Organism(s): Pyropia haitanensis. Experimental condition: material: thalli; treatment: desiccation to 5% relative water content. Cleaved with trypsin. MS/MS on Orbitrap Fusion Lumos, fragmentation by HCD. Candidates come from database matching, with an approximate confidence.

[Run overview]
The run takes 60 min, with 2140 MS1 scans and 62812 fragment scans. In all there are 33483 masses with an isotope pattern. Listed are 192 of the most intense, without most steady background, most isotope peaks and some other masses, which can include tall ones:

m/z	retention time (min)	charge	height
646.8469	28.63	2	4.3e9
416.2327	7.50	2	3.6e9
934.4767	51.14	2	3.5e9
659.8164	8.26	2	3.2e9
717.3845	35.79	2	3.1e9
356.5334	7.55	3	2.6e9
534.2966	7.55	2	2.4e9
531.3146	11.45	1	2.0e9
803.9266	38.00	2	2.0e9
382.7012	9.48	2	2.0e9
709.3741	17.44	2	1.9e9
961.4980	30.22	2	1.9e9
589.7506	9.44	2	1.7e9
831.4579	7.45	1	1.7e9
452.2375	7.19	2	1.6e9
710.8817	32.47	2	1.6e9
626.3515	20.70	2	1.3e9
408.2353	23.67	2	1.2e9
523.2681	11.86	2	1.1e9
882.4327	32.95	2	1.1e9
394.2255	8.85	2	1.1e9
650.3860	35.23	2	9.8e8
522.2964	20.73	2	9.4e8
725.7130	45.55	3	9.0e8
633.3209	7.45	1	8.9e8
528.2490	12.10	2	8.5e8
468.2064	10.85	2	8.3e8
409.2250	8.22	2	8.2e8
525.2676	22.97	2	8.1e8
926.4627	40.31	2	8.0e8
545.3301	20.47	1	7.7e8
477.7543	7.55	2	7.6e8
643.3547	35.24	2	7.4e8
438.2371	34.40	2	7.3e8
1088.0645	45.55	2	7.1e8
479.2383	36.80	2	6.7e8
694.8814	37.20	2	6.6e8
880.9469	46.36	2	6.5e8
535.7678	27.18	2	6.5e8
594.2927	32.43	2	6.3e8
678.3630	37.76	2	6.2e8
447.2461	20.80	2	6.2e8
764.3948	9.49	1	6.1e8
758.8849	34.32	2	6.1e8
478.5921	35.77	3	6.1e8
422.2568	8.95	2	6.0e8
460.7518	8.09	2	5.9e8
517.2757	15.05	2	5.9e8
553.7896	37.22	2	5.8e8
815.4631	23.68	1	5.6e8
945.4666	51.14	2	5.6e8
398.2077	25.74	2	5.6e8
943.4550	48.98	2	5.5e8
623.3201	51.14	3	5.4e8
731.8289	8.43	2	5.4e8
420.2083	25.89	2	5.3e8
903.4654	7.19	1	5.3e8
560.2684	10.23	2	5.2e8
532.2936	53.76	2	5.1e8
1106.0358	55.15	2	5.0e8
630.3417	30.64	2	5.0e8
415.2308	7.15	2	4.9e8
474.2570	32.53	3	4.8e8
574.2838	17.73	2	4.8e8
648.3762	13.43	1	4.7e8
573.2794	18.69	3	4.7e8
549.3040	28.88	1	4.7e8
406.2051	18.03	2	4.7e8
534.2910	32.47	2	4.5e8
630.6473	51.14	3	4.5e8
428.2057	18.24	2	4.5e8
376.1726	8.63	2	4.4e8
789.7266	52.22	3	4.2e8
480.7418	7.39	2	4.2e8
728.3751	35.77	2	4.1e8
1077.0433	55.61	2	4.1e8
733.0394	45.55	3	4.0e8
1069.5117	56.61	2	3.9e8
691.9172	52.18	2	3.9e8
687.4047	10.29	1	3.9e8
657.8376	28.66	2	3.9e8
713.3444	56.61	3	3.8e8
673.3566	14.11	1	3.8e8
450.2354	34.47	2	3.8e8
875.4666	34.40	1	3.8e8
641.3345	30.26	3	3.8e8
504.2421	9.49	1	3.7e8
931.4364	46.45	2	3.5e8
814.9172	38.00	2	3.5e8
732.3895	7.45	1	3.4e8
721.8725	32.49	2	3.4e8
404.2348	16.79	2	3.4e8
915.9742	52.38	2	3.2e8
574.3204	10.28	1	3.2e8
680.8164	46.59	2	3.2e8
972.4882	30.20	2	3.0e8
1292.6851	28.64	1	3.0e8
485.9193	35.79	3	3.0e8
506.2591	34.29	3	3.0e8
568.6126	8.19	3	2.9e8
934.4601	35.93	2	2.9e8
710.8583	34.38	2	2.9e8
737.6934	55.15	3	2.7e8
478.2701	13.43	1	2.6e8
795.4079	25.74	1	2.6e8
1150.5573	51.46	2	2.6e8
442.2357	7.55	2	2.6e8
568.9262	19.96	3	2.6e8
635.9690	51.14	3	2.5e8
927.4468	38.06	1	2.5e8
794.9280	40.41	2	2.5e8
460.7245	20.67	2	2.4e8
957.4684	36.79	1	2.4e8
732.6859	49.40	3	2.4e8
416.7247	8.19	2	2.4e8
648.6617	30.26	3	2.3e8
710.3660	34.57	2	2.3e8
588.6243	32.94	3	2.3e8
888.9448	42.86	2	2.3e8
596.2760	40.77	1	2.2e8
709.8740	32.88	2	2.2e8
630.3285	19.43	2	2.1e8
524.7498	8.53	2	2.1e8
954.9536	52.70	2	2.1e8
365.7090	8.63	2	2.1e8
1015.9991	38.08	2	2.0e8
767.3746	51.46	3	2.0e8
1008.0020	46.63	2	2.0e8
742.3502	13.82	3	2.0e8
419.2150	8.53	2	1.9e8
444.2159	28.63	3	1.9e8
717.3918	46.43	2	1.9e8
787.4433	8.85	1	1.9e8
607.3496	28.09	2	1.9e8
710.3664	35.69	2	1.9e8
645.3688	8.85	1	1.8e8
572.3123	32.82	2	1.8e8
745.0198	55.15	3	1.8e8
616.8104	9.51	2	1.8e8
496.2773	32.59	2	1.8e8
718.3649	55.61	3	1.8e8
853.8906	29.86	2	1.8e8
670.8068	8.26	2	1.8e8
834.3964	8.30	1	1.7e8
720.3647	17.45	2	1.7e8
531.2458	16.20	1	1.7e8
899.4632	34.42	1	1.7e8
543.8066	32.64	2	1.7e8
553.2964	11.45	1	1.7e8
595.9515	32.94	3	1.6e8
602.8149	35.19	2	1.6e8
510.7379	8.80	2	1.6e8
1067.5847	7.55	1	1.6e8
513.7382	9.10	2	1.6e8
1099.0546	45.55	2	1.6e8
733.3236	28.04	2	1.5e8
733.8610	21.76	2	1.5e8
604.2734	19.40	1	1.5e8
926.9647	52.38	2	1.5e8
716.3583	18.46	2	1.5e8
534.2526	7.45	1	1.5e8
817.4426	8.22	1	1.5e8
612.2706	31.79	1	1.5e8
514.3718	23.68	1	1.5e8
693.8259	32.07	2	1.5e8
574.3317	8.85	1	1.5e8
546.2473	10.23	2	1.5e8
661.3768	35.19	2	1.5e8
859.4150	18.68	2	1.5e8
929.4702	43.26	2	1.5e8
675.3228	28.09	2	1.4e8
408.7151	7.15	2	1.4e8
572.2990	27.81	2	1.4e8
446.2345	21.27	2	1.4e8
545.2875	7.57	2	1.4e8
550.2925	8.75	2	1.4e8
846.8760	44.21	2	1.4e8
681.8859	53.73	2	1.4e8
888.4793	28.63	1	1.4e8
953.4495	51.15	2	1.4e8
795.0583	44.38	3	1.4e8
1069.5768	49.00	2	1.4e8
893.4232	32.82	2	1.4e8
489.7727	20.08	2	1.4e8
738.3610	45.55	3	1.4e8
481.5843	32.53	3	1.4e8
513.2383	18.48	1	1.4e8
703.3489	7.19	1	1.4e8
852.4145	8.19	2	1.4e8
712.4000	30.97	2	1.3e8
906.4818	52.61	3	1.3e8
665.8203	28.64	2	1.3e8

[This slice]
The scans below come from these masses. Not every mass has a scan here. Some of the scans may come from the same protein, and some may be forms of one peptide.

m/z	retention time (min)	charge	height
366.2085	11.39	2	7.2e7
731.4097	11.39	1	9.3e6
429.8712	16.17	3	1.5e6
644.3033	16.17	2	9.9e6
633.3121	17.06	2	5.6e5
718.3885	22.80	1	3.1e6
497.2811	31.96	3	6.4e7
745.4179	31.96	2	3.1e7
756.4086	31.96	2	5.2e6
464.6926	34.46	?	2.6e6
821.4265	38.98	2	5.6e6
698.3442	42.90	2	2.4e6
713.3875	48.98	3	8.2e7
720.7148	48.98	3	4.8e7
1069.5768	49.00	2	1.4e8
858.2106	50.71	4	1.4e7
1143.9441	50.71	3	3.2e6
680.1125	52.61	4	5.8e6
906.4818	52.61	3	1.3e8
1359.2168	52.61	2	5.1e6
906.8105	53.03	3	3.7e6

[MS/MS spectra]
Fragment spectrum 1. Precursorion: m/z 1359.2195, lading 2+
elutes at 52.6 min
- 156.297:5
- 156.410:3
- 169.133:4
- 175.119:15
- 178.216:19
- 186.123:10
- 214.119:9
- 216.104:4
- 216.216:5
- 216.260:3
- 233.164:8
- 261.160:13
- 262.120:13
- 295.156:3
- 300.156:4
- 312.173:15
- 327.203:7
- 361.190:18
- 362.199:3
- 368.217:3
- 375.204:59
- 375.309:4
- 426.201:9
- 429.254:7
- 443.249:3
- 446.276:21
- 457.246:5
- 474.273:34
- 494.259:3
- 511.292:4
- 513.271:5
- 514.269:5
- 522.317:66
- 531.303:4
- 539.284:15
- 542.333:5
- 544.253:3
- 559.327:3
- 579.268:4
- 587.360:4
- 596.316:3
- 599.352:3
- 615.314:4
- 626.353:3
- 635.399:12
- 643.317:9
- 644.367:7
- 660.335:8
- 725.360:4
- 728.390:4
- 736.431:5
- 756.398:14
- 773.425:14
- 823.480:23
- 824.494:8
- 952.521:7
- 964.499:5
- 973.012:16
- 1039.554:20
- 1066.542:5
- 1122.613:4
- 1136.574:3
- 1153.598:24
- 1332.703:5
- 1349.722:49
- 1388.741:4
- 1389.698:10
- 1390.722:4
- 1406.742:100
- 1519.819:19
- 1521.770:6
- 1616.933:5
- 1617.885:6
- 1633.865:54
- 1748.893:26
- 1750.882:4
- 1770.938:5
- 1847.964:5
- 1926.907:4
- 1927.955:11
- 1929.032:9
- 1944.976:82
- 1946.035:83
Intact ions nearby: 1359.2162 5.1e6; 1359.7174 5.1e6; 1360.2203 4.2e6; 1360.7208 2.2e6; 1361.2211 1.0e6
Top candidate: IFNVLGEPVDNLGPVNSESTLPIHR
Probability correct: 99%
Peak annotations:
175.119	y1
312.173	y2
522.317	y4
635.399	y5
823.480	y7
952.521	y8
1039.554	y9
1153.598	y10
1349.722	y12
1406.742	y13
1519.819	y14
1633.865	y15
1748.893	y16
1847.964	y17
973.012	y18^2
261.160	b2
375.204	b3
474.273	b4
587.360	b5
773.425	b7
295.156	y2-NH3
1136.574	y10-NH3
1332.703	y12-NH3
1388.741	y13-H2O
1389.698	y13-NH3
964.499	y18-NH3^2
457.246	b4-NH3
756.398	b7-NH3
1066.542	b10-H2O
233.164	a2
446.276	a4
186.123	internal-NV-CO
214.119	internal-NV
262.120	internal-FN
300.156	internal-LGE
327.203	internal-NVL
361.190	internal-FNV
426.201	internal-PVDN
539.284	internal-PVDNL

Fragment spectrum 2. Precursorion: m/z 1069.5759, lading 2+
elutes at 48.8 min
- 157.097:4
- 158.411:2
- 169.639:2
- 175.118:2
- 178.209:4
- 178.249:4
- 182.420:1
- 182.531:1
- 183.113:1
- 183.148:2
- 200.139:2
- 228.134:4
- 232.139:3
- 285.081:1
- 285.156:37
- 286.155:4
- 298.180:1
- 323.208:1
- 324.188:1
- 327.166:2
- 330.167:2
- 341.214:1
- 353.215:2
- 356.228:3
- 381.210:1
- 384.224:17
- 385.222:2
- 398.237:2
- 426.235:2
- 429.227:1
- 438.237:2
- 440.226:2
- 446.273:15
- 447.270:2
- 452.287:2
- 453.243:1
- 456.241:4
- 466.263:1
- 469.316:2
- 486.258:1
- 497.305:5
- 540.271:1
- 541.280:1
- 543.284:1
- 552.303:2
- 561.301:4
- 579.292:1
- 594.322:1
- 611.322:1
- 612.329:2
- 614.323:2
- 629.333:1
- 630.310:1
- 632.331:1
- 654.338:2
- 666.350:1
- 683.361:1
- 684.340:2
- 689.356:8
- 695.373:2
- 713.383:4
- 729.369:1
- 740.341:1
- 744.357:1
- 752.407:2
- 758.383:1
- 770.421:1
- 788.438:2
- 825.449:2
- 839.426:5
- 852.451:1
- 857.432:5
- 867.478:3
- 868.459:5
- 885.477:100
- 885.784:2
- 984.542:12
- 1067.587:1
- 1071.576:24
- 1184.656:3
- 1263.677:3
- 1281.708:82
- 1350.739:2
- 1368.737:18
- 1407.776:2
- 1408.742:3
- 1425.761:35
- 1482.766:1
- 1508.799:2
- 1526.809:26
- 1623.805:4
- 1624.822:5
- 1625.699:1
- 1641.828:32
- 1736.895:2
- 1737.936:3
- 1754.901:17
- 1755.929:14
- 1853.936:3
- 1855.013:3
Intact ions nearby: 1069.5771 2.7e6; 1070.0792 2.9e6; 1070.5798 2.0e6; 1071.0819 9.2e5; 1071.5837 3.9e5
Top candidate: GVQVLDTGSPISVPVGADTLGR
Probability correct: 99%
Peak annotations:
175.118	y1
232.139	y2
446.273	y4
561.301	y5
632.331	y6
689.356	y7
788.438	y8
885.477	y9
984.542	y10
1071.576	y11
1184.656	y12
1281.708	y13
1368.737	y14
1425.761	y15
1526.809	y16
1641.828	y17
1754.901	y18
157.097	b2
285.156	b3
384.224	b4
497.305	b5
612.329	b6
713.383	b7
857.432	b9
1067.587	b11
1350.739	b14
543.284	y5-H2O
614.323	y6-H2O
770.421	y8-H2O
867.478	y9-H2O
868.459	y9-NH3
1263.677	y13-H2O
1407.776	y15-H2O
1408.742	y15-NH3
1508.799	y16-H2O
1623.805	y17-H2O
1624.822	y17-NH3
1736.895	y18-H2O
594.322	b6-H2O
695.373	b7-H2O
839.426	b9-H2O
356.228	a4
200.139	internal-VQ-CO
228.134	internal-VQ
330.167	internal-LDT
341.214	internal-QVL
353.215	internal-VPVG
456.241	internal-QVLD

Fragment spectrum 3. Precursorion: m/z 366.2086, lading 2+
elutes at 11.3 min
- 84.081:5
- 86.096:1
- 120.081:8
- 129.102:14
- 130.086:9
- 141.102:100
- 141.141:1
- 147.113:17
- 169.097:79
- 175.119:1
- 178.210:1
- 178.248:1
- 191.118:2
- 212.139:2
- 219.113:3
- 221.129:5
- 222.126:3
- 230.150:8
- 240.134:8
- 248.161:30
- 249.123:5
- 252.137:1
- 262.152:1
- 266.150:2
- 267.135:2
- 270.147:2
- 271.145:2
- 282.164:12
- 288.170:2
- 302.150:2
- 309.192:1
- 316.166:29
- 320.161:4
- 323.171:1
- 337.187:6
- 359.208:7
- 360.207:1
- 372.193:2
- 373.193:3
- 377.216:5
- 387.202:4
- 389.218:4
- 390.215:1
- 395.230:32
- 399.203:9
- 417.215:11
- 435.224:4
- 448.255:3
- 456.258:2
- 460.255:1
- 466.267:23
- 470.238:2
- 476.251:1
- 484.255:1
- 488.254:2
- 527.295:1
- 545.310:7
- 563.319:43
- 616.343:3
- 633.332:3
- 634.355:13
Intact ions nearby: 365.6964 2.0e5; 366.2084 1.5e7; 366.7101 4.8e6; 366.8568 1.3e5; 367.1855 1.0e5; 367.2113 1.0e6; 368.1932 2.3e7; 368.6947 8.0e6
Top candidate: PAPAFTK
Probability correct: 99%
Peak annotations:
147.113	y1
248.161	y2
395.230	y3
466.267	y4
563.319	y5
282.164	y5^2
634.355	y6
169.097	b2
266.150	b3
337.187	b4
484.255	b5
129.102	y1-H2O
130.086	y1-NH3
230.150	y2-H2O
377.216	y3-H2O
448.255	y4-H2O
545.310	y5-H2O
616.343	y6-H2O
141.102	a2
309.192	a4
456.258	a5
191.118	internal-AF-CO
219.113	internal-AF
221.129	internal-FT-CO
240.134	internal-APA
249.123	internal-FT
302.150	internal-AFT-H2O
316.166	internal-PAF
320.161	internal-AFT
387.202	internal-APAF
417.215	internal-PAFT
84.081	imm(K-NH3)
120.081	imm(F)

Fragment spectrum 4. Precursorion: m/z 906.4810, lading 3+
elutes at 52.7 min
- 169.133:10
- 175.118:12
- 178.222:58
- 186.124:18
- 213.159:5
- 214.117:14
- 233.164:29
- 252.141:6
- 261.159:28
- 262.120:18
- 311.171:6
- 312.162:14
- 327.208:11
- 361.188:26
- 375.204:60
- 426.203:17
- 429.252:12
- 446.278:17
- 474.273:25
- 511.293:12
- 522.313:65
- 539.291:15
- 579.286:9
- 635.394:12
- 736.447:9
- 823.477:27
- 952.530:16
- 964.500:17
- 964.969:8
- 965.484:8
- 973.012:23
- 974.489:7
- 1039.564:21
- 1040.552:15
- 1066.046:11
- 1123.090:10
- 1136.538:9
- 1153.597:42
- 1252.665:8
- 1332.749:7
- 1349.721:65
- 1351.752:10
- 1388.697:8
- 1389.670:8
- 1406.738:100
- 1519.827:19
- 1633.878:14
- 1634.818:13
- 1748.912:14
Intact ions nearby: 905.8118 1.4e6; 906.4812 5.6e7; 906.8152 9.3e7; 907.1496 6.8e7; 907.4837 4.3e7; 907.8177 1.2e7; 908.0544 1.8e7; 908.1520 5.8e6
The same neutral mass as scan 1, in a different charge state and at about the same time. Recurring here: scan 1's y9, y10, y12, y13, y14, y15, y16 and y18^2.
Top candidate: IFNVLGEPVDNLGPVNSESTLPIHR
Probability correct: 99%
Peak annotations:
175.118	y1
522.313	y4
635.394	y5
736.447	y6
823.477	y7
952.530	y8
1039.564	y9
1153.597	y10
1252.665	y11
1349.721	y12
1406.738	y13
1519.827	y14
1633.878	y15
1748.912	y16
973.012	y18^2
1066.046	y20^2
261.159	b2
375.204	b3
474.273	b4
964.500	y18-NH3^2
233.164	a2
446.278	a4
186.124	internal-NV-CO
213.159	internal-VL
214.117	internal-NV
262.120	internal-FN
311.171	internal-PVN
361.188	internal-FNV

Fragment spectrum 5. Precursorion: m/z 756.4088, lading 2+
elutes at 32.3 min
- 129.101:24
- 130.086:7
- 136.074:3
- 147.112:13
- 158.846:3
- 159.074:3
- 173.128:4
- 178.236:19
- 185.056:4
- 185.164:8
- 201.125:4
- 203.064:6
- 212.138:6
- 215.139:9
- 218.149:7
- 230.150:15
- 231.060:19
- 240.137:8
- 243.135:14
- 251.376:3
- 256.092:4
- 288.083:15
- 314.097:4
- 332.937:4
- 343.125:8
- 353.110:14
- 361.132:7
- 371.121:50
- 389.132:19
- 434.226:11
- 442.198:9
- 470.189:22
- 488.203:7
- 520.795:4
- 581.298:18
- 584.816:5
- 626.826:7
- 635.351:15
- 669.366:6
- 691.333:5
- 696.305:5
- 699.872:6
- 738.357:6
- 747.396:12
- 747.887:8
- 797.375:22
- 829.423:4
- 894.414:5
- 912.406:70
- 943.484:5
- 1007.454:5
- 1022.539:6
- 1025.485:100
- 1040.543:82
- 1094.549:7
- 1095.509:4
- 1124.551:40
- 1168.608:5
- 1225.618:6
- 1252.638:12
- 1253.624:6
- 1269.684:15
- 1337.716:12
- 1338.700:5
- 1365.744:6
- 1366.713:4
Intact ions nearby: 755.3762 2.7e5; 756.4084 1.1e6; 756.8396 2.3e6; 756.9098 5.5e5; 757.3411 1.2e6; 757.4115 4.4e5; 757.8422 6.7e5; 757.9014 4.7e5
Top candidate: LETKPNIFETGIK plus a sodium ion in place of a proton (+21.982 Da), site not determined
Probability correct: 90%
Peak annotations:
147.112	y1
943.484	y8
1040.543	y9
584.816	y10^2
1269.684	y11
635.351	y11^2
699.872	y12^2
243.135	b2
1094.549	b9
1252.638	b11
129.101	y1-H2O
130.086	y1-NH3
1022.539	y9-H2O
626.826	y11-NH3^2
215.139	a2
747.396	p-H2O^2
747.887	p-NH3^2

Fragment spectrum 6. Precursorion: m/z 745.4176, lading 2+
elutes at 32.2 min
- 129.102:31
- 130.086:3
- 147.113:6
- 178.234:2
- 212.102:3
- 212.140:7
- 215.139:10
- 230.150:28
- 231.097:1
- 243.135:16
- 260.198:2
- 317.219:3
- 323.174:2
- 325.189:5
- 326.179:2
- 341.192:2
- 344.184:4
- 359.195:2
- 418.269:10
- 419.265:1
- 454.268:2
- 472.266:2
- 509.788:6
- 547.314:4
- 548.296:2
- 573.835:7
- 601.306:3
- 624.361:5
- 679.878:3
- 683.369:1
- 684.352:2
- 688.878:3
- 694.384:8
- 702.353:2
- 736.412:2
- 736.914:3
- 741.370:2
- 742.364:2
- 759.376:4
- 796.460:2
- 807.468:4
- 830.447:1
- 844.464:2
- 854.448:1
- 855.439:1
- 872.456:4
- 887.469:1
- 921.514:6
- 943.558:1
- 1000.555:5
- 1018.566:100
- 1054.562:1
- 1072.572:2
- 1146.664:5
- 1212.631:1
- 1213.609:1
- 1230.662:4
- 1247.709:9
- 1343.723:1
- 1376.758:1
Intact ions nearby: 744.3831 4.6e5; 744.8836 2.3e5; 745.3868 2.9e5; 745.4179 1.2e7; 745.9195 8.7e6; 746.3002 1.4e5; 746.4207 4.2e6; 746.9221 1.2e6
Compared with scan 5, the neutral mass is about 21.98 Da lighter. Recurring here: that scan's b2 and y1. Moved by the same mass, divided by the ion's charge: that scan's b9 to 1072.572, y8 to 921.514, y9 to 1018.566, y10^2 to 573.835, y11 to 1247.709.
Top candidate: LETKPNIFETGIK
Probability correct: 99%
Peak annotations:
147.113	y1
260.198	y2
317.219	y3
418.269	y4
547.314	y5
694.384	y6
807.468	y7
921.514	y8
1018.566	y9
509.788	y9^2
1146.664	y10
573.835	y10^2
1247.709	y11
624.361	y11^2
1376.758	y12
688.878	y12^2
243.135	b2
344.184	b3
683.369	b6
796.460	b7
472.266	b8^2
1072.572	b9
1343.723	b12
129.102	y1-H2O
130.086	y1-NH3
1000.555	y9-H2O
1230.662	y11-NH3
679.878	y12-H2O^2
326.179	b3-H2O
454.268	b4-H2O
1054.562	b9-H2O
1212.631	b11-H2O
1213.609	b11-NH3
215.139	a2
736.412	p-H2O^2
736.914	p-NH3^2
212.140	internal-TK-H2O
230.150	internal-TK
231.097	internal-ET
325.189	internal-PNI
359.195	internal-ETK
601.306	internal-PNIFE
702.353	internal-PNIFET

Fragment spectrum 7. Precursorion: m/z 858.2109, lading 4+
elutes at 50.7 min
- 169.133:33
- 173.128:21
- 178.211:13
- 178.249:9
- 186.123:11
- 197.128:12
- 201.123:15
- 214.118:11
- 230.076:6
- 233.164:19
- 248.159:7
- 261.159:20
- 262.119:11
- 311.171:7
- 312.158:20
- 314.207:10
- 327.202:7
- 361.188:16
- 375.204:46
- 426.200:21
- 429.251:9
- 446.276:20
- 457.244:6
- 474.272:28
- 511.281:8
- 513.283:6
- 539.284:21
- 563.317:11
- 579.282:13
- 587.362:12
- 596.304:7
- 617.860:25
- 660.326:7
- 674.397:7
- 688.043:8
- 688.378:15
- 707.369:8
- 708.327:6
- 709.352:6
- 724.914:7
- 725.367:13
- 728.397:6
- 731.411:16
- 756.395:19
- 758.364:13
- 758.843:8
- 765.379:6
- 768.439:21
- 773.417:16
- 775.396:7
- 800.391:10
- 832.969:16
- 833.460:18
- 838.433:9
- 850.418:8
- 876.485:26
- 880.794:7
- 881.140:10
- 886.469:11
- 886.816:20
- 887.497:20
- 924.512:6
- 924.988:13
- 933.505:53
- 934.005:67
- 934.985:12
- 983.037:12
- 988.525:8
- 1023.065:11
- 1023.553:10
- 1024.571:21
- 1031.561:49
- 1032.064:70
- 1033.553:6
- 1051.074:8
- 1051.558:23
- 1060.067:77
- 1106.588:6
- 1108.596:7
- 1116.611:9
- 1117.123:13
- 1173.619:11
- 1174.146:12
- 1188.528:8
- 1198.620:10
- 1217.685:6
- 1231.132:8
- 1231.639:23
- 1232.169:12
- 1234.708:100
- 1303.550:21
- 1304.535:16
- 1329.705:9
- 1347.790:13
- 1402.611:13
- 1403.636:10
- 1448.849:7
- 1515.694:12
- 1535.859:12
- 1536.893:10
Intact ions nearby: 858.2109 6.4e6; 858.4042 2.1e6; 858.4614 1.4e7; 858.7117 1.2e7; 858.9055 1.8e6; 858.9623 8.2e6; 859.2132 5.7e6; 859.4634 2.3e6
Compared with scan 1, this peptide measures about 712.39 Da heavier. The peaks in common include that scan's b2, b3, b4, b5 and b7. Shifted by that mass: scan 1's y1 to 887.497 (y8 here), y2 to 1024.571 (y9 here), y4 to 1234.708 (y11 here), y5 to 1347.790 (y12 here), y7 to 1535.859 (y14 here).
Top candidate: IFNVLGEPVDNLGPVNSESTLPIHRPAPAFTK
Probability correct: 99%
Peak annotations:
248.159	y2
563.317	y5
731.411	y7
887.497	y8
1024.571	y9
1234.708	y11
617.860	y11^2
1347.790	y12
674.397	y12^2
1448.849	y13
724.914	y13^2
1535.859	y14
768.439	y14^2
832.969	y15^2
876.485	y16^2
933.505	y17^2
983.037	y18^2
1031.561	y19^2
688.043	y19^3
1060.067	y20^2
1116.611	y21^2
1173.619	y22^2
1231.132	y23^2
886.469	y25^3
261.159	b2
375.204	b3
474.272	b4
587.362	b5
773.417	b7
1198.620	b11
1217.685	y11-NH3
924.988	y17-NH3^2
1023.065	y19-NH3^2
1051.074	y20-H2O^2
1051.558	y20-NH3^2
457.244	b4-NH3
756.395	b7-NH3
233.164	a2
446.276	a4
169.133	internal-PV-CO
186.123	internal-NV-CO
197.128	internal-PV
214.118	internal-NV
230.076	internal-DN
262.119	internal-FN
311.171	internal-PVN
312.158	internal-PVD
327.202	internal-NVL
361.188	internal-FNV
426.200	internal-PVDN
539.284	internal-PVDNL
596.304	internal-PVDNLG
688.378	y19^3 iso1
934.005	y17^2 iso1
1032.064	y19^2 iso1

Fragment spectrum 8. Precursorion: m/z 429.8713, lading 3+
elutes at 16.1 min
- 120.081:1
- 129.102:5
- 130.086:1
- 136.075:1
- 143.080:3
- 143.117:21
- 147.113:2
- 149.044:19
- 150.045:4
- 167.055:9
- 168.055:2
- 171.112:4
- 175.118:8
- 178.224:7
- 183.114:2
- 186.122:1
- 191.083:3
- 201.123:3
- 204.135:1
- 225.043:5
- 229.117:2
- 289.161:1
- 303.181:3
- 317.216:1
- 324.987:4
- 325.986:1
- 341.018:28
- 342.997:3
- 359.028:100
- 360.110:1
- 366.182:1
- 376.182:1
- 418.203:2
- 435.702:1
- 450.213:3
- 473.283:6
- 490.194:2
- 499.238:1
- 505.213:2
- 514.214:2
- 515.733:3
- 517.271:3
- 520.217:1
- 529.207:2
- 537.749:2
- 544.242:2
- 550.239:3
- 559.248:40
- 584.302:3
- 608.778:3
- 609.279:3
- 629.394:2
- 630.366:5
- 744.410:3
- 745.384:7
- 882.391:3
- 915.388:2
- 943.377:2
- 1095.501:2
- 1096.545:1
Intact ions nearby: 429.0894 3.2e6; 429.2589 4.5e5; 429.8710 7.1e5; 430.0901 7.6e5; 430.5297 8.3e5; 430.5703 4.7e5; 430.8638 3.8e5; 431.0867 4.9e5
Top candidate: AVSMSSTEGLQR and a sodium ion in place of a proton (+21.982 Da), position not fixed by the fragments
Probability correct: 90%
Peak annotations:
175.118	y1
303.181	y2
473.283	y4
450.213	y8^2
515.733	y9^2
559.248	y10^2
608.778	y11^2
171.112	b2
882.391	y8-NH3
550.239	y10-H2O^2
143.117	a2
609.279	y11^2 iso1

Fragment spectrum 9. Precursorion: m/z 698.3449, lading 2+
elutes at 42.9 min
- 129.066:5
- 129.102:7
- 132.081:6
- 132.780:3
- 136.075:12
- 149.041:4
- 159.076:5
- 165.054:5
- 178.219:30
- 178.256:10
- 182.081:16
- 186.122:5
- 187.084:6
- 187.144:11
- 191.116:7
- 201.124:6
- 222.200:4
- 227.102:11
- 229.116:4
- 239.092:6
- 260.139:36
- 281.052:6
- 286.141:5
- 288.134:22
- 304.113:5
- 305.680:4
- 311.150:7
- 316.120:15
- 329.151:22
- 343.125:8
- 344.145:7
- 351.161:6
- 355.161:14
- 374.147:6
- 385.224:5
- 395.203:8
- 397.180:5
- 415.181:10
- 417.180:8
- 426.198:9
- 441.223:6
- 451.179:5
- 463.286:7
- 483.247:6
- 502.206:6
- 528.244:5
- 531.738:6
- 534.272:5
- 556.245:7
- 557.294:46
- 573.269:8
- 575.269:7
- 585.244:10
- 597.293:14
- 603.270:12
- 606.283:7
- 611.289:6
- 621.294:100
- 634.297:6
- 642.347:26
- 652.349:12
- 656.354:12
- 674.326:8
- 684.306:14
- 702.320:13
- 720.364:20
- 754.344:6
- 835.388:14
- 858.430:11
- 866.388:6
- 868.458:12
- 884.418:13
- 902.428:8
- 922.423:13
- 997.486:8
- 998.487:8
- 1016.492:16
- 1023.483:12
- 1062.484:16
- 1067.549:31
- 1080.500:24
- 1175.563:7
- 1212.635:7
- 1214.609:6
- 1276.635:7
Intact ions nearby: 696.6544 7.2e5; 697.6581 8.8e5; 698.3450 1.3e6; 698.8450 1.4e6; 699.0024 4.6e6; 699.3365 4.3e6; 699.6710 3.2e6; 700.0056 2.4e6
Top candidate: GKLDDLPEQAFY
Probability correct: 55%
Alternative assignments: something else 45%
Peak annotations:
182.081	y1
329.151	y2
528.244	y4
754.344	y6
186.122	b2
642.347	b6
868.458	b8
1067.549	b10
534.272	b10^2
1214.609	b11
136.075	imm(Y)

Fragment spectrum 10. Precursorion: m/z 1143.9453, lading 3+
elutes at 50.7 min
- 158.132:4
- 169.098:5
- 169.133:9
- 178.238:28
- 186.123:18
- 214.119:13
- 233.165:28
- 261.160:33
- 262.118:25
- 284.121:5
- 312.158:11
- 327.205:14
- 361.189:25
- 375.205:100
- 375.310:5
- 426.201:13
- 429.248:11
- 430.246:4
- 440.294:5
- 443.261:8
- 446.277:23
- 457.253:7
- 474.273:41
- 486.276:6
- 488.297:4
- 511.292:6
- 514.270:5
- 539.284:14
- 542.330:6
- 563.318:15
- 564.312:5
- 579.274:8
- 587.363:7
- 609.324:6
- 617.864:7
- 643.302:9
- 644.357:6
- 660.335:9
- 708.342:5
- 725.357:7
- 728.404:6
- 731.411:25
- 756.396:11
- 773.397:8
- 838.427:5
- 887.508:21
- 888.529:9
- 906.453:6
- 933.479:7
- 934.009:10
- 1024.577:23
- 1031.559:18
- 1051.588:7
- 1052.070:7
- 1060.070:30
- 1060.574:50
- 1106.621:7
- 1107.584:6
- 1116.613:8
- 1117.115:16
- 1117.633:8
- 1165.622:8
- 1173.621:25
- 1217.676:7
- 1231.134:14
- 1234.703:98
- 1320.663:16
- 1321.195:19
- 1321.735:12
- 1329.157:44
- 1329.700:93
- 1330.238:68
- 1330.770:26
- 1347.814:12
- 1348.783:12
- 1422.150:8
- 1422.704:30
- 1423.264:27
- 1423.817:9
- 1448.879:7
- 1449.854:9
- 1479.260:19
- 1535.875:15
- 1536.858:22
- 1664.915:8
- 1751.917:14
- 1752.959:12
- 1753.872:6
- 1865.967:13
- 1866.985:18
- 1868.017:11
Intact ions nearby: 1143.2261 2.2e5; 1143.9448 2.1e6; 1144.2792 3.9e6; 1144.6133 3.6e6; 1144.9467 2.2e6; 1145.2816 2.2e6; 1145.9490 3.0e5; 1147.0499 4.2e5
The same neutral mass as scan 7, in a different charge state and at about the same time. The peaks in common include scan 7's y11^2, y12, y14, y19^2, y20^2, y21^2, y22^2 and y23^2.
Top candidate: IFNVLGEPVDNLGPVNSESTLPIHRPAPAFTK
Probability correct: 99%
Peak annotations:
563.318	y5
731.411	y7
887.508	y8
1024.577	y9
1234.703	y11
617.864	y11^2
1347.814	y12
1535.875	y14
1664.915	y15
1751.917	y16
1865.967	y17
933.479	y17^2
1031.559	y19^2
1060.070	y20^2
1116.613	y21^2
1173.621	y22^2
1231.134	y23^2
261.160	b2
375.205	b3
474.273	b4
587.363	b5
1217.676	y11-NH3
1330.770	y12-NH3
1107.584	y21-H2O^2
457.253	b4-NH3
756.396	b7-NH3
233.165	a2
446.277	a4
169.098	internal-PA
186.123	internal-NV-CO
214.119	internal-NV
262.118	internal-FN
312.158	internal-PVD
327.205	internal-NVL
361.189	internal-FNV
426.201	internal-PVDN
539.284	internal-PVDNL
1060.574	y20^2 iso1
1117.115	y21^2 iso1
1866.985	y17 iso1

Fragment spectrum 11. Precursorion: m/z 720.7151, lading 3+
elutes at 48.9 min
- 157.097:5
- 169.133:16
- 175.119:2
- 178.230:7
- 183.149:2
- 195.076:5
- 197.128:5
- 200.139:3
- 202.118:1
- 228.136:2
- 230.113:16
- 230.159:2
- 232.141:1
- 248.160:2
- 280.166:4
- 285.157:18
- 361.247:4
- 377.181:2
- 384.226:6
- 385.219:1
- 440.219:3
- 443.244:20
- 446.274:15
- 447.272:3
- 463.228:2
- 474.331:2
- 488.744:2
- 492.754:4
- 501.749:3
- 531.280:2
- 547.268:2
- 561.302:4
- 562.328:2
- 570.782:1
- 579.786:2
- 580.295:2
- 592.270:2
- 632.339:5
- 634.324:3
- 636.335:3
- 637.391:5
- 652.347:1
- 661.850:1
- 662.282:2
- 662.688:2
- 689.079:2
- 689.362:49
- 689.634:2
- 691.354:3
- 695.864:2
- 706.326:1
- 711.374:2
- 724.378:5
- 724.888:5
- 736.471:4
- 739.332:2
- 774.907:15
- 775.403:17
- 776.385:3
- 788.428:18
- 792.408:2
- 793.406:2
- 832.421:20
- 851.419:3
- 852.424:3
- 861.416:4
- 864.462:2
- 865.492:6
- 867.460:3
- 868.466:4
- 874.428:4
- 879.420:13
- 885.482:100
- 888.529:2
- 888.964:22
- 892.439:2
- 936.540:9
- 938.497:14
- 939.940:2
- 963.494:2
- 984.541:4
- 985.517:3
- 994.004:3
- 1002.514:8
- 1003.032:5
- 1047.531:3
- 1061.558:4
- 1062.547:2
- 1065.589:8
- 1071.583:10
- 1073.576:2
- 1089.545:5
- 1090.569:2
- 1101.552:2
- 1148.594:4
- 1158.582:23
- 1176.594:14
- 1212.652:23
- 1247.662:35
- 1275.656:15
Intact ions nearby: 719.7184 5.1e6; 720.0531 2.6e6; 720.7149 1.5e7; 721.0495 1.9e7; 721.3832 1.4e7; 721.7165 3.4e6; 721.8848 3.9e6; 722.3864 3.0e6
Top candidate: no peptide assigned

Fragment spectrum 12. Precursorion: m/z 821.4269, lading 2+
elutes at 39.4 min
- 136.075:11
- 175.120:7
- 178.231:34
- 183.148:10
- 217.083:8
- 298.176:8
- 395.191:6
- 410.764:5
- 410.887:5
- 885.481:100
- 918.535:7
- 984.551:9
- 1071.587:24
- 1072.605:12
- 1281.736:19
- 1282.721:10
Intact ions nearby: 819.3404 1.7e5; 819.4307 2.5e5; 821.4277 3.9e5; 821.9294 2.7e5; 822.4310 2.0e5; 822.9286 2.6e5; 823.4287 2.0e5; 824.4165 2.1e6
Relative to scan 2, the neutral mass is about 496.30 Da lighter. The peaks in common include scan 2's y1, y9, y10, y11 and y13. Shifted by that mass: scan 2's b7 to 217.083 (b2 here).
Top candidate: DTGSPISVPVGADTLGR
Probability correct: 90%
Peak annotations:
175.120	y1
885.481	y9
984.551	y10
1071.587	y11
1281.736	y13
217.083	b2
298.176	internal-SPI

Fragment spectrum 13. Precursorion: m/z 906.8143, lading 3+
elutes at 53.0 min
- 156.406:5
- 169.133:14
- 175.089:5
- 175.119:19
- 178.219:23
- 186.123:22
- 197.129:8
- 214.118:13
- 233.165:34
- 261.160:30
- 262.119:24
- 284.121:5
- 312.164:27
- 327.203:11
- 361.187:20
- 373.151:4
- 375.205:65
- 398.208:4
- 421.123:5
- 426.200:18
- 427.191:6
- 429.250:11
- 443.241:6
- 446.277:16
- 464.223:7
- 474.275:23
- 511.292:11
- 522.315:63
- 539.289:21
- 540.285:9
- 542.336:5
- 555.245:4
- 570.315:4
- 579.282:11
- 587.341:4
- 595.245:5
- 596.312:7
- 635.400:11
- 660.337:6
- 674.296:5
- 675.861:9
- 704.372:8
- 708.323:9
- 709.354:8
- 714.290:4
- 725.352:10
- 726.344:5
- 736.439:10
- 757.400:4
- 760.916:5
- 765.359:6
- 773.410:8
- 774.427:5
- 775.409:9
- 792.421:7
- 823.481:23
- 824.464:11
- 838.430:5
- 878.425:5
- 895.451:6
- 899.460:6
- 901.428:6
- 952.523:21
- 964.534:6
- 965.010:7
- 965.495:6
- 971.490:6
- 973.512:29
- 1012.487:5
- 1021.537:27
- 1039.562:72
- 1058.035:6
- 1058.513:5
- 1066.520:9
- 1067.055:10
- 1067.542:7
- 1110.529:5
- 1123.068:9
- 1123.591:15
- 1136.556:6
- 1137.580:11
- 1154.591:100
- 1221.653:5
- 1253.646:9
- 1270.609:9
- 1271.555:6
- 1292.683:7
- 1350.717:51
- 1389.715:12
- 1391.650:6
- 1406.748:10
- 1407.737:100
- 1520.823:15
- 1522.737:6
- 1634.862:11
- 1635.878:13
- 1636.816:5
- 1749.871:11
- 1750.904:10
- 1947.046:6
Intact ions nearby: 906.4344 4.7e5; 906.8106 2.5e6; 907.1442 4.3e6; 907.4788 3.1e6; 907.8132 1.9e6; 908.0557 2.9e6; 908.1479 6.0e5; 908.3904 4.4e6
Top candidate: IFNVLGEPVDNLGPVDSESTLPIHR
Probability correct: 90%
Peak annotations:
175.119	y1
522.315	y4
635.400	y5
736.439	y6
823.481	y7
952.523	y8
1039.562	y9
1154.591	y10
1253.646	y11
1350.717	y12
675.861	y12^2
1407.737	y13
704.372	y13^2
1520.823	y14
760.916	y14^2
1634.862	y15
1749.871	y16
973.512	y18^2
1066.520	y20^2
1123.068	y21^2
261.160	b2
375.205	b3
474.275	b4
773.410	b7
1021.537	y9-H2O
1136.556	y10-H2O
1389.715	y13-H2O
1058.035	y20-NH3^2
1067.542	b10-NH3
233.165	a2
446.277	a4
169.133	internal-PV-CO
186.123	internal-NV-CO
197.129	internal-PV
214.118	internal-NV
262.119	internal-FN
327.203	internal-NVL
361.187	internal-FNV
426.200	internal-PVDN
539.289	internal-PVDNL
1635.878	y15 iso1

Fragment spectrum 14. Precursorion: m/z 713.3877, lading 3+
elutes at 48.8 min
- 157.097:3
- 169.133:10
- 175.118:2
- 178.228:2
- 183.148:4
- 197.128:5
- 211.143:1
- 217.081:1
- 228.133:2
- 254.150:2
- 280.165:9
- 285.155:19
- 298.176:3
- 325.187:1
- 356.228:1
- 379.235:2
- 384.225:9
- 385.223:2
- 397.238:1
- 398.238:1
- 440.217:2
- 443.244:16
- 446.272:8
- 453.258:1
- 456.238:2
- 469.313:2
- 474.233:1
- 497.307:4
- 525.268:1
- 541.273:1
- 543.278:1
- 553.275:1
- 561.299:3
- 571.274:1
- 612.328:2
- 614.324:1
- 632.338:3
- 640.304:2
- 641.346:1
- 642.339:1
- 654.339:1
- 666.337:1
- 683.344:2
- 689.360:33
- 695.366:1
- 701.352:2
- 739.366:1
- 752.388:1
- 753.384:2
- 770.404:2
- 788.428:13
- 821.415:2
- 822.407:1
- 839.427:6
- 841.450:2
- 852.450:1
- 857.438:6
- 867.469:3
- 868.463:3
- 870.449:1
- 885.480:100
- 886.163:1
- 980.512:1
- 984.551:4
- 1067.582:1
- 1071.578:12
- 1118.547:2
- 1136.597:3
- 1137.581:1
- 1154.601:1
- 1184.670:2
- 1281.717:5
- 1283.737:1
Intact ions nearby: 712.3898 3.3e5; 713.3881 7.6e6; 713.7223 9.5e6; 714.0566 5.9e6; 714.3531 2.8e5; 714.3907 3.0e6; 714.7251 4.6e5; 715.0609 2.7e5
The same neutral mass as scan 2, in a different charge state and at about the same time. Shared peaks include scan 2's y6, y7, y8, y9, y10, y11, y12 and y13.
Top candidate: GVQVLDTGSPISVPVGADTLGR
Probability correct: 99%
Peak annotations:
175.118	y1
446.272	y4
561.299	y5
632.338	y6
689.360	y7
788.428	y8
885.480	y9
443.244	y9^2
984.551	y10
1071.578	y11
1184.670	y12
1281.717	y13
821.415	y17^2
157.097	b2
285.155	b3
384.225	b4
497.307	b5
612.328	b6
770.404	b8
857.438	b9
1067.582	b11
1154.601	b12
614.324	y6-H2O
867.469	y9-H2O
868.463	y9-NH3
695.366	b7-H2O
752.388	b8-H2O
753.384	b8-NH3
839.427	b9-H2O
1136.597	b12-H2O
1137.581	b12-NH3
356.228	a4
469.313	a5
169.133	internal-VP-CO
183.148	internal-PI-CO
197.128	internal-VP
211.143	internal-PI
217.081	internal-DT
228.133	internal-VQ
254.150	internal-PVG
280.165	internal-SPI-H2O
298.176	internal-SPI
325.187	internal-PVGA
440.217	internal-PVGAD

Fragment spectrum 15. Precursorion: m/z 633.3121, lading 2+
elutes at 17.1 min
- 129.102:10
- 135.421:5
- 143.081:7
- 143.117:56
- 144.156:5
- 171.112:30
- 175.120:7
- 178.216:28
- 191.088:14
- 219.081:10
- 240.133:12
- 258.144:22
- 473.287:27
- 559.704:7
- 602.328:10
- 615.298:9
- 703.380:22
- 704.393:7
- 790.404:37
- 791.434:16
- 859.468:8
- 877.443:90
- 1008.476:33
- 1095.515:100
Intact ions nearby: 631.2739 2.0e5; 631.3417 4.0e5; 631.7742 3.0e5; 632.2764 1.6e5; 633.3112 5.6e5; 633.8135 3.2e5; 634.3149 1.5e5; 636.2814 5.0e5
Against scan 8, this peptide measures about 21.98 Da lighter. Recurring here: scan 8's b2, y1 and y4.
Top candidate: AVSMSSTEGLQR
Probability correct: 99%
Peak annotations:
175.120	y1
473.287	y4
602.328	y5
703.380	y6
790.404	y7
877.443	y8
1008.476	y9
1095.515	y10
171.112	b2
258.144	b3
240.133	b3-H2O
143.117	a2
191.088	internal-SM-CO
219.081	internal-SM

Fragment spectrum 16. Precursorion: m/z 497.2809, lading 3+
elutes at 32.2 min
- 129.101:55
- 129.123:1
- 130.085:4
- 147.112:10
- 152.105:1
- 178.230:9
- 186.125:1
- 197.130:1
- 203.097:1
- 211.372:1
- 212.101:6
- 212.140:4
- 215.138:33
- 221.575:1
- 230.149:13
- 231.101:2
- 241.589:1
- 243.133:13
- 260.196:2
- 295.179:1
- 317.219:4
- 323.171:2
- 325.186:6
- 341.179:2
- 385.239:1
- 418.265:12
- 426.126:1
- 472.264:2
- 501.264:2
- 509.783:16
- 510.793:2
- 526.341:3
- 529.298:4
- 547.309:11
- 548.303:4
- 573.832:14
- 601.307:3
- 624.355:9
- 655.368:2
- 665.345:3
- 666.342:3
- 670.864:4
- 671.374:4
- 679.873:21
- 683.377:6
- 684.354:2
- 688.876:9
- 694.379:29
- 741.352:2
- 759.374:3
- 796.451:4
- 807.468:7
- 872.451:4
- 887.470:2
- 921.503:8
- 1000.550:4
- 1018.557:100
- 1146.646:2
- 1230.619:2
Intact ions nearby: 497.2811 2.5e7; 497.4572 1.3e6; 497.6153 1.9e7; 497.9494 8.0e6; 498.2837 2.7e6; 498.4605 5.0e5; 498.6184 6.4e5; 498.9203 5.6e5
Same neutral mass as scan 6, at another charge and at about the same time. Recurring here: that scan's y7, y8, y9, y9^2, y10, y10^2, y11^2 and y12^2.
Top candidate: LETKPNIFETGIK
Probability correct: 99%
Peak annotations:
147.112	y1
260.196	y2
317.219	y3
418.265	y4
547.309	y5
694.379	y6
807.468	y7
921.503	y8
1018.557	y9
509.783	y9^2
1146.646	y10
573.832	y10^2
624.355	y11^2
688.876	y12^2
243.133	b2
683.377	b6
796.451	b7
472.264	b8^2
1230.619	b11
129.101	y1-H2O
130.085	y1-NH3
529.298	y5-H2O
1000.550	y9-H2O
501.264	y9-NH3^2
679.873	y12-H2O^2
666.342	b6-NH3
215.138	a2
212.101	internal-PN
212.140	internal-TK-H2O
230.149	internal-TK
325.186	internal-PNI

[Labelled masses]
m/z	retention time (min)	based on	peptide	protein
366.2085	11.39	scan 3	PAPAFTK	atpB
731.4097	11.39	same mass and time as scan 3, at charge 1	PAPAFTK	atpB
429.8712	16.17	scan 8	AVSMSSTEGLQR and a sodium ion in place of a proton (+21.982 Da), position not fixed by the fragments	atpB
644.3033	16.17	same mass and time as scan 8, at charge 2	AVSMSSTEGLQR plus a sodium ion in place of a proton (+21.982 Da), site not determined	atpB
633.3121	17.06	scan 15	AVSMSSTEGLQR	atpB
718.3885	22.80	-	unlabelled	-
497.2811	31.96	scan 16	LETKPNIFETGIK	atpB
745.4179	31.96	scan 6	LETKPNIFETGIK	atpB
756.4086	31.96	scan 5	LETKPNIFETGIK, carrying a sodium ion in place of a proton (+21.982 Da) at an undetermined site	atpB
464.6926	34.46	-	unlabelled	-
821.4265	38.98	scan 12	DTGSPISVPVGADTLGR	a variant or close relative of atpB
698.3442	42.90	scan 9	GKLDDLPEQAFY (uncertain)	a variant or close relative of atpB, if the peptide is right
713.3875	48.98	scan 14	GVQVLDTGSPISVPVGADTLGR	a variant or close relative of atpB
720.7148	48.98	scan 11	unlabelled	-
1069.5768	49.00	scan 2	GVQVLDTGSPISVPVGADTLGR	a variant or close relative of atpB
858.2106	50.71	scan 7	IFNVLGEPVDNLGPVNSESTLPIHRPAPAFTK	a variant or close relative of atpB
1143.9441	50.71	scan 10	IFNVLGEPVDNLGPVNSESTLPIHRPAPAFTK	a variant or close relative of atpB
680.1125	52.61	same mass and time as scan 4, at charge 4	IFNVLGEPVDNLGPVNSESTLPIHR	a variant or close relative of atpB
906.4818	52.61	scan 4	IFNVLGEPVDNLGPVNSESTLPIHR	a variant or close relative of atpB
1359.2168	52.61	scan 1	IFNVLGEPVDNLGPVNSESTLPIHR	a variant or close relative of atpB
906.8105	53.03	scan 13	IFNVLGEPVDNLGPVDSESTLPIHR	atpB

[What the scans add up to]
- Scans 1, 2, 3, 4, 5, 6, 7, 8, 10, 12, 13, 14, 15 and 16: 8 peptides of ATP synthase subunit beta, chloroplastic (atpB, Q1XDM8, Pyropia yezoensis) or of its close relatives. Scan 9 may belong here too.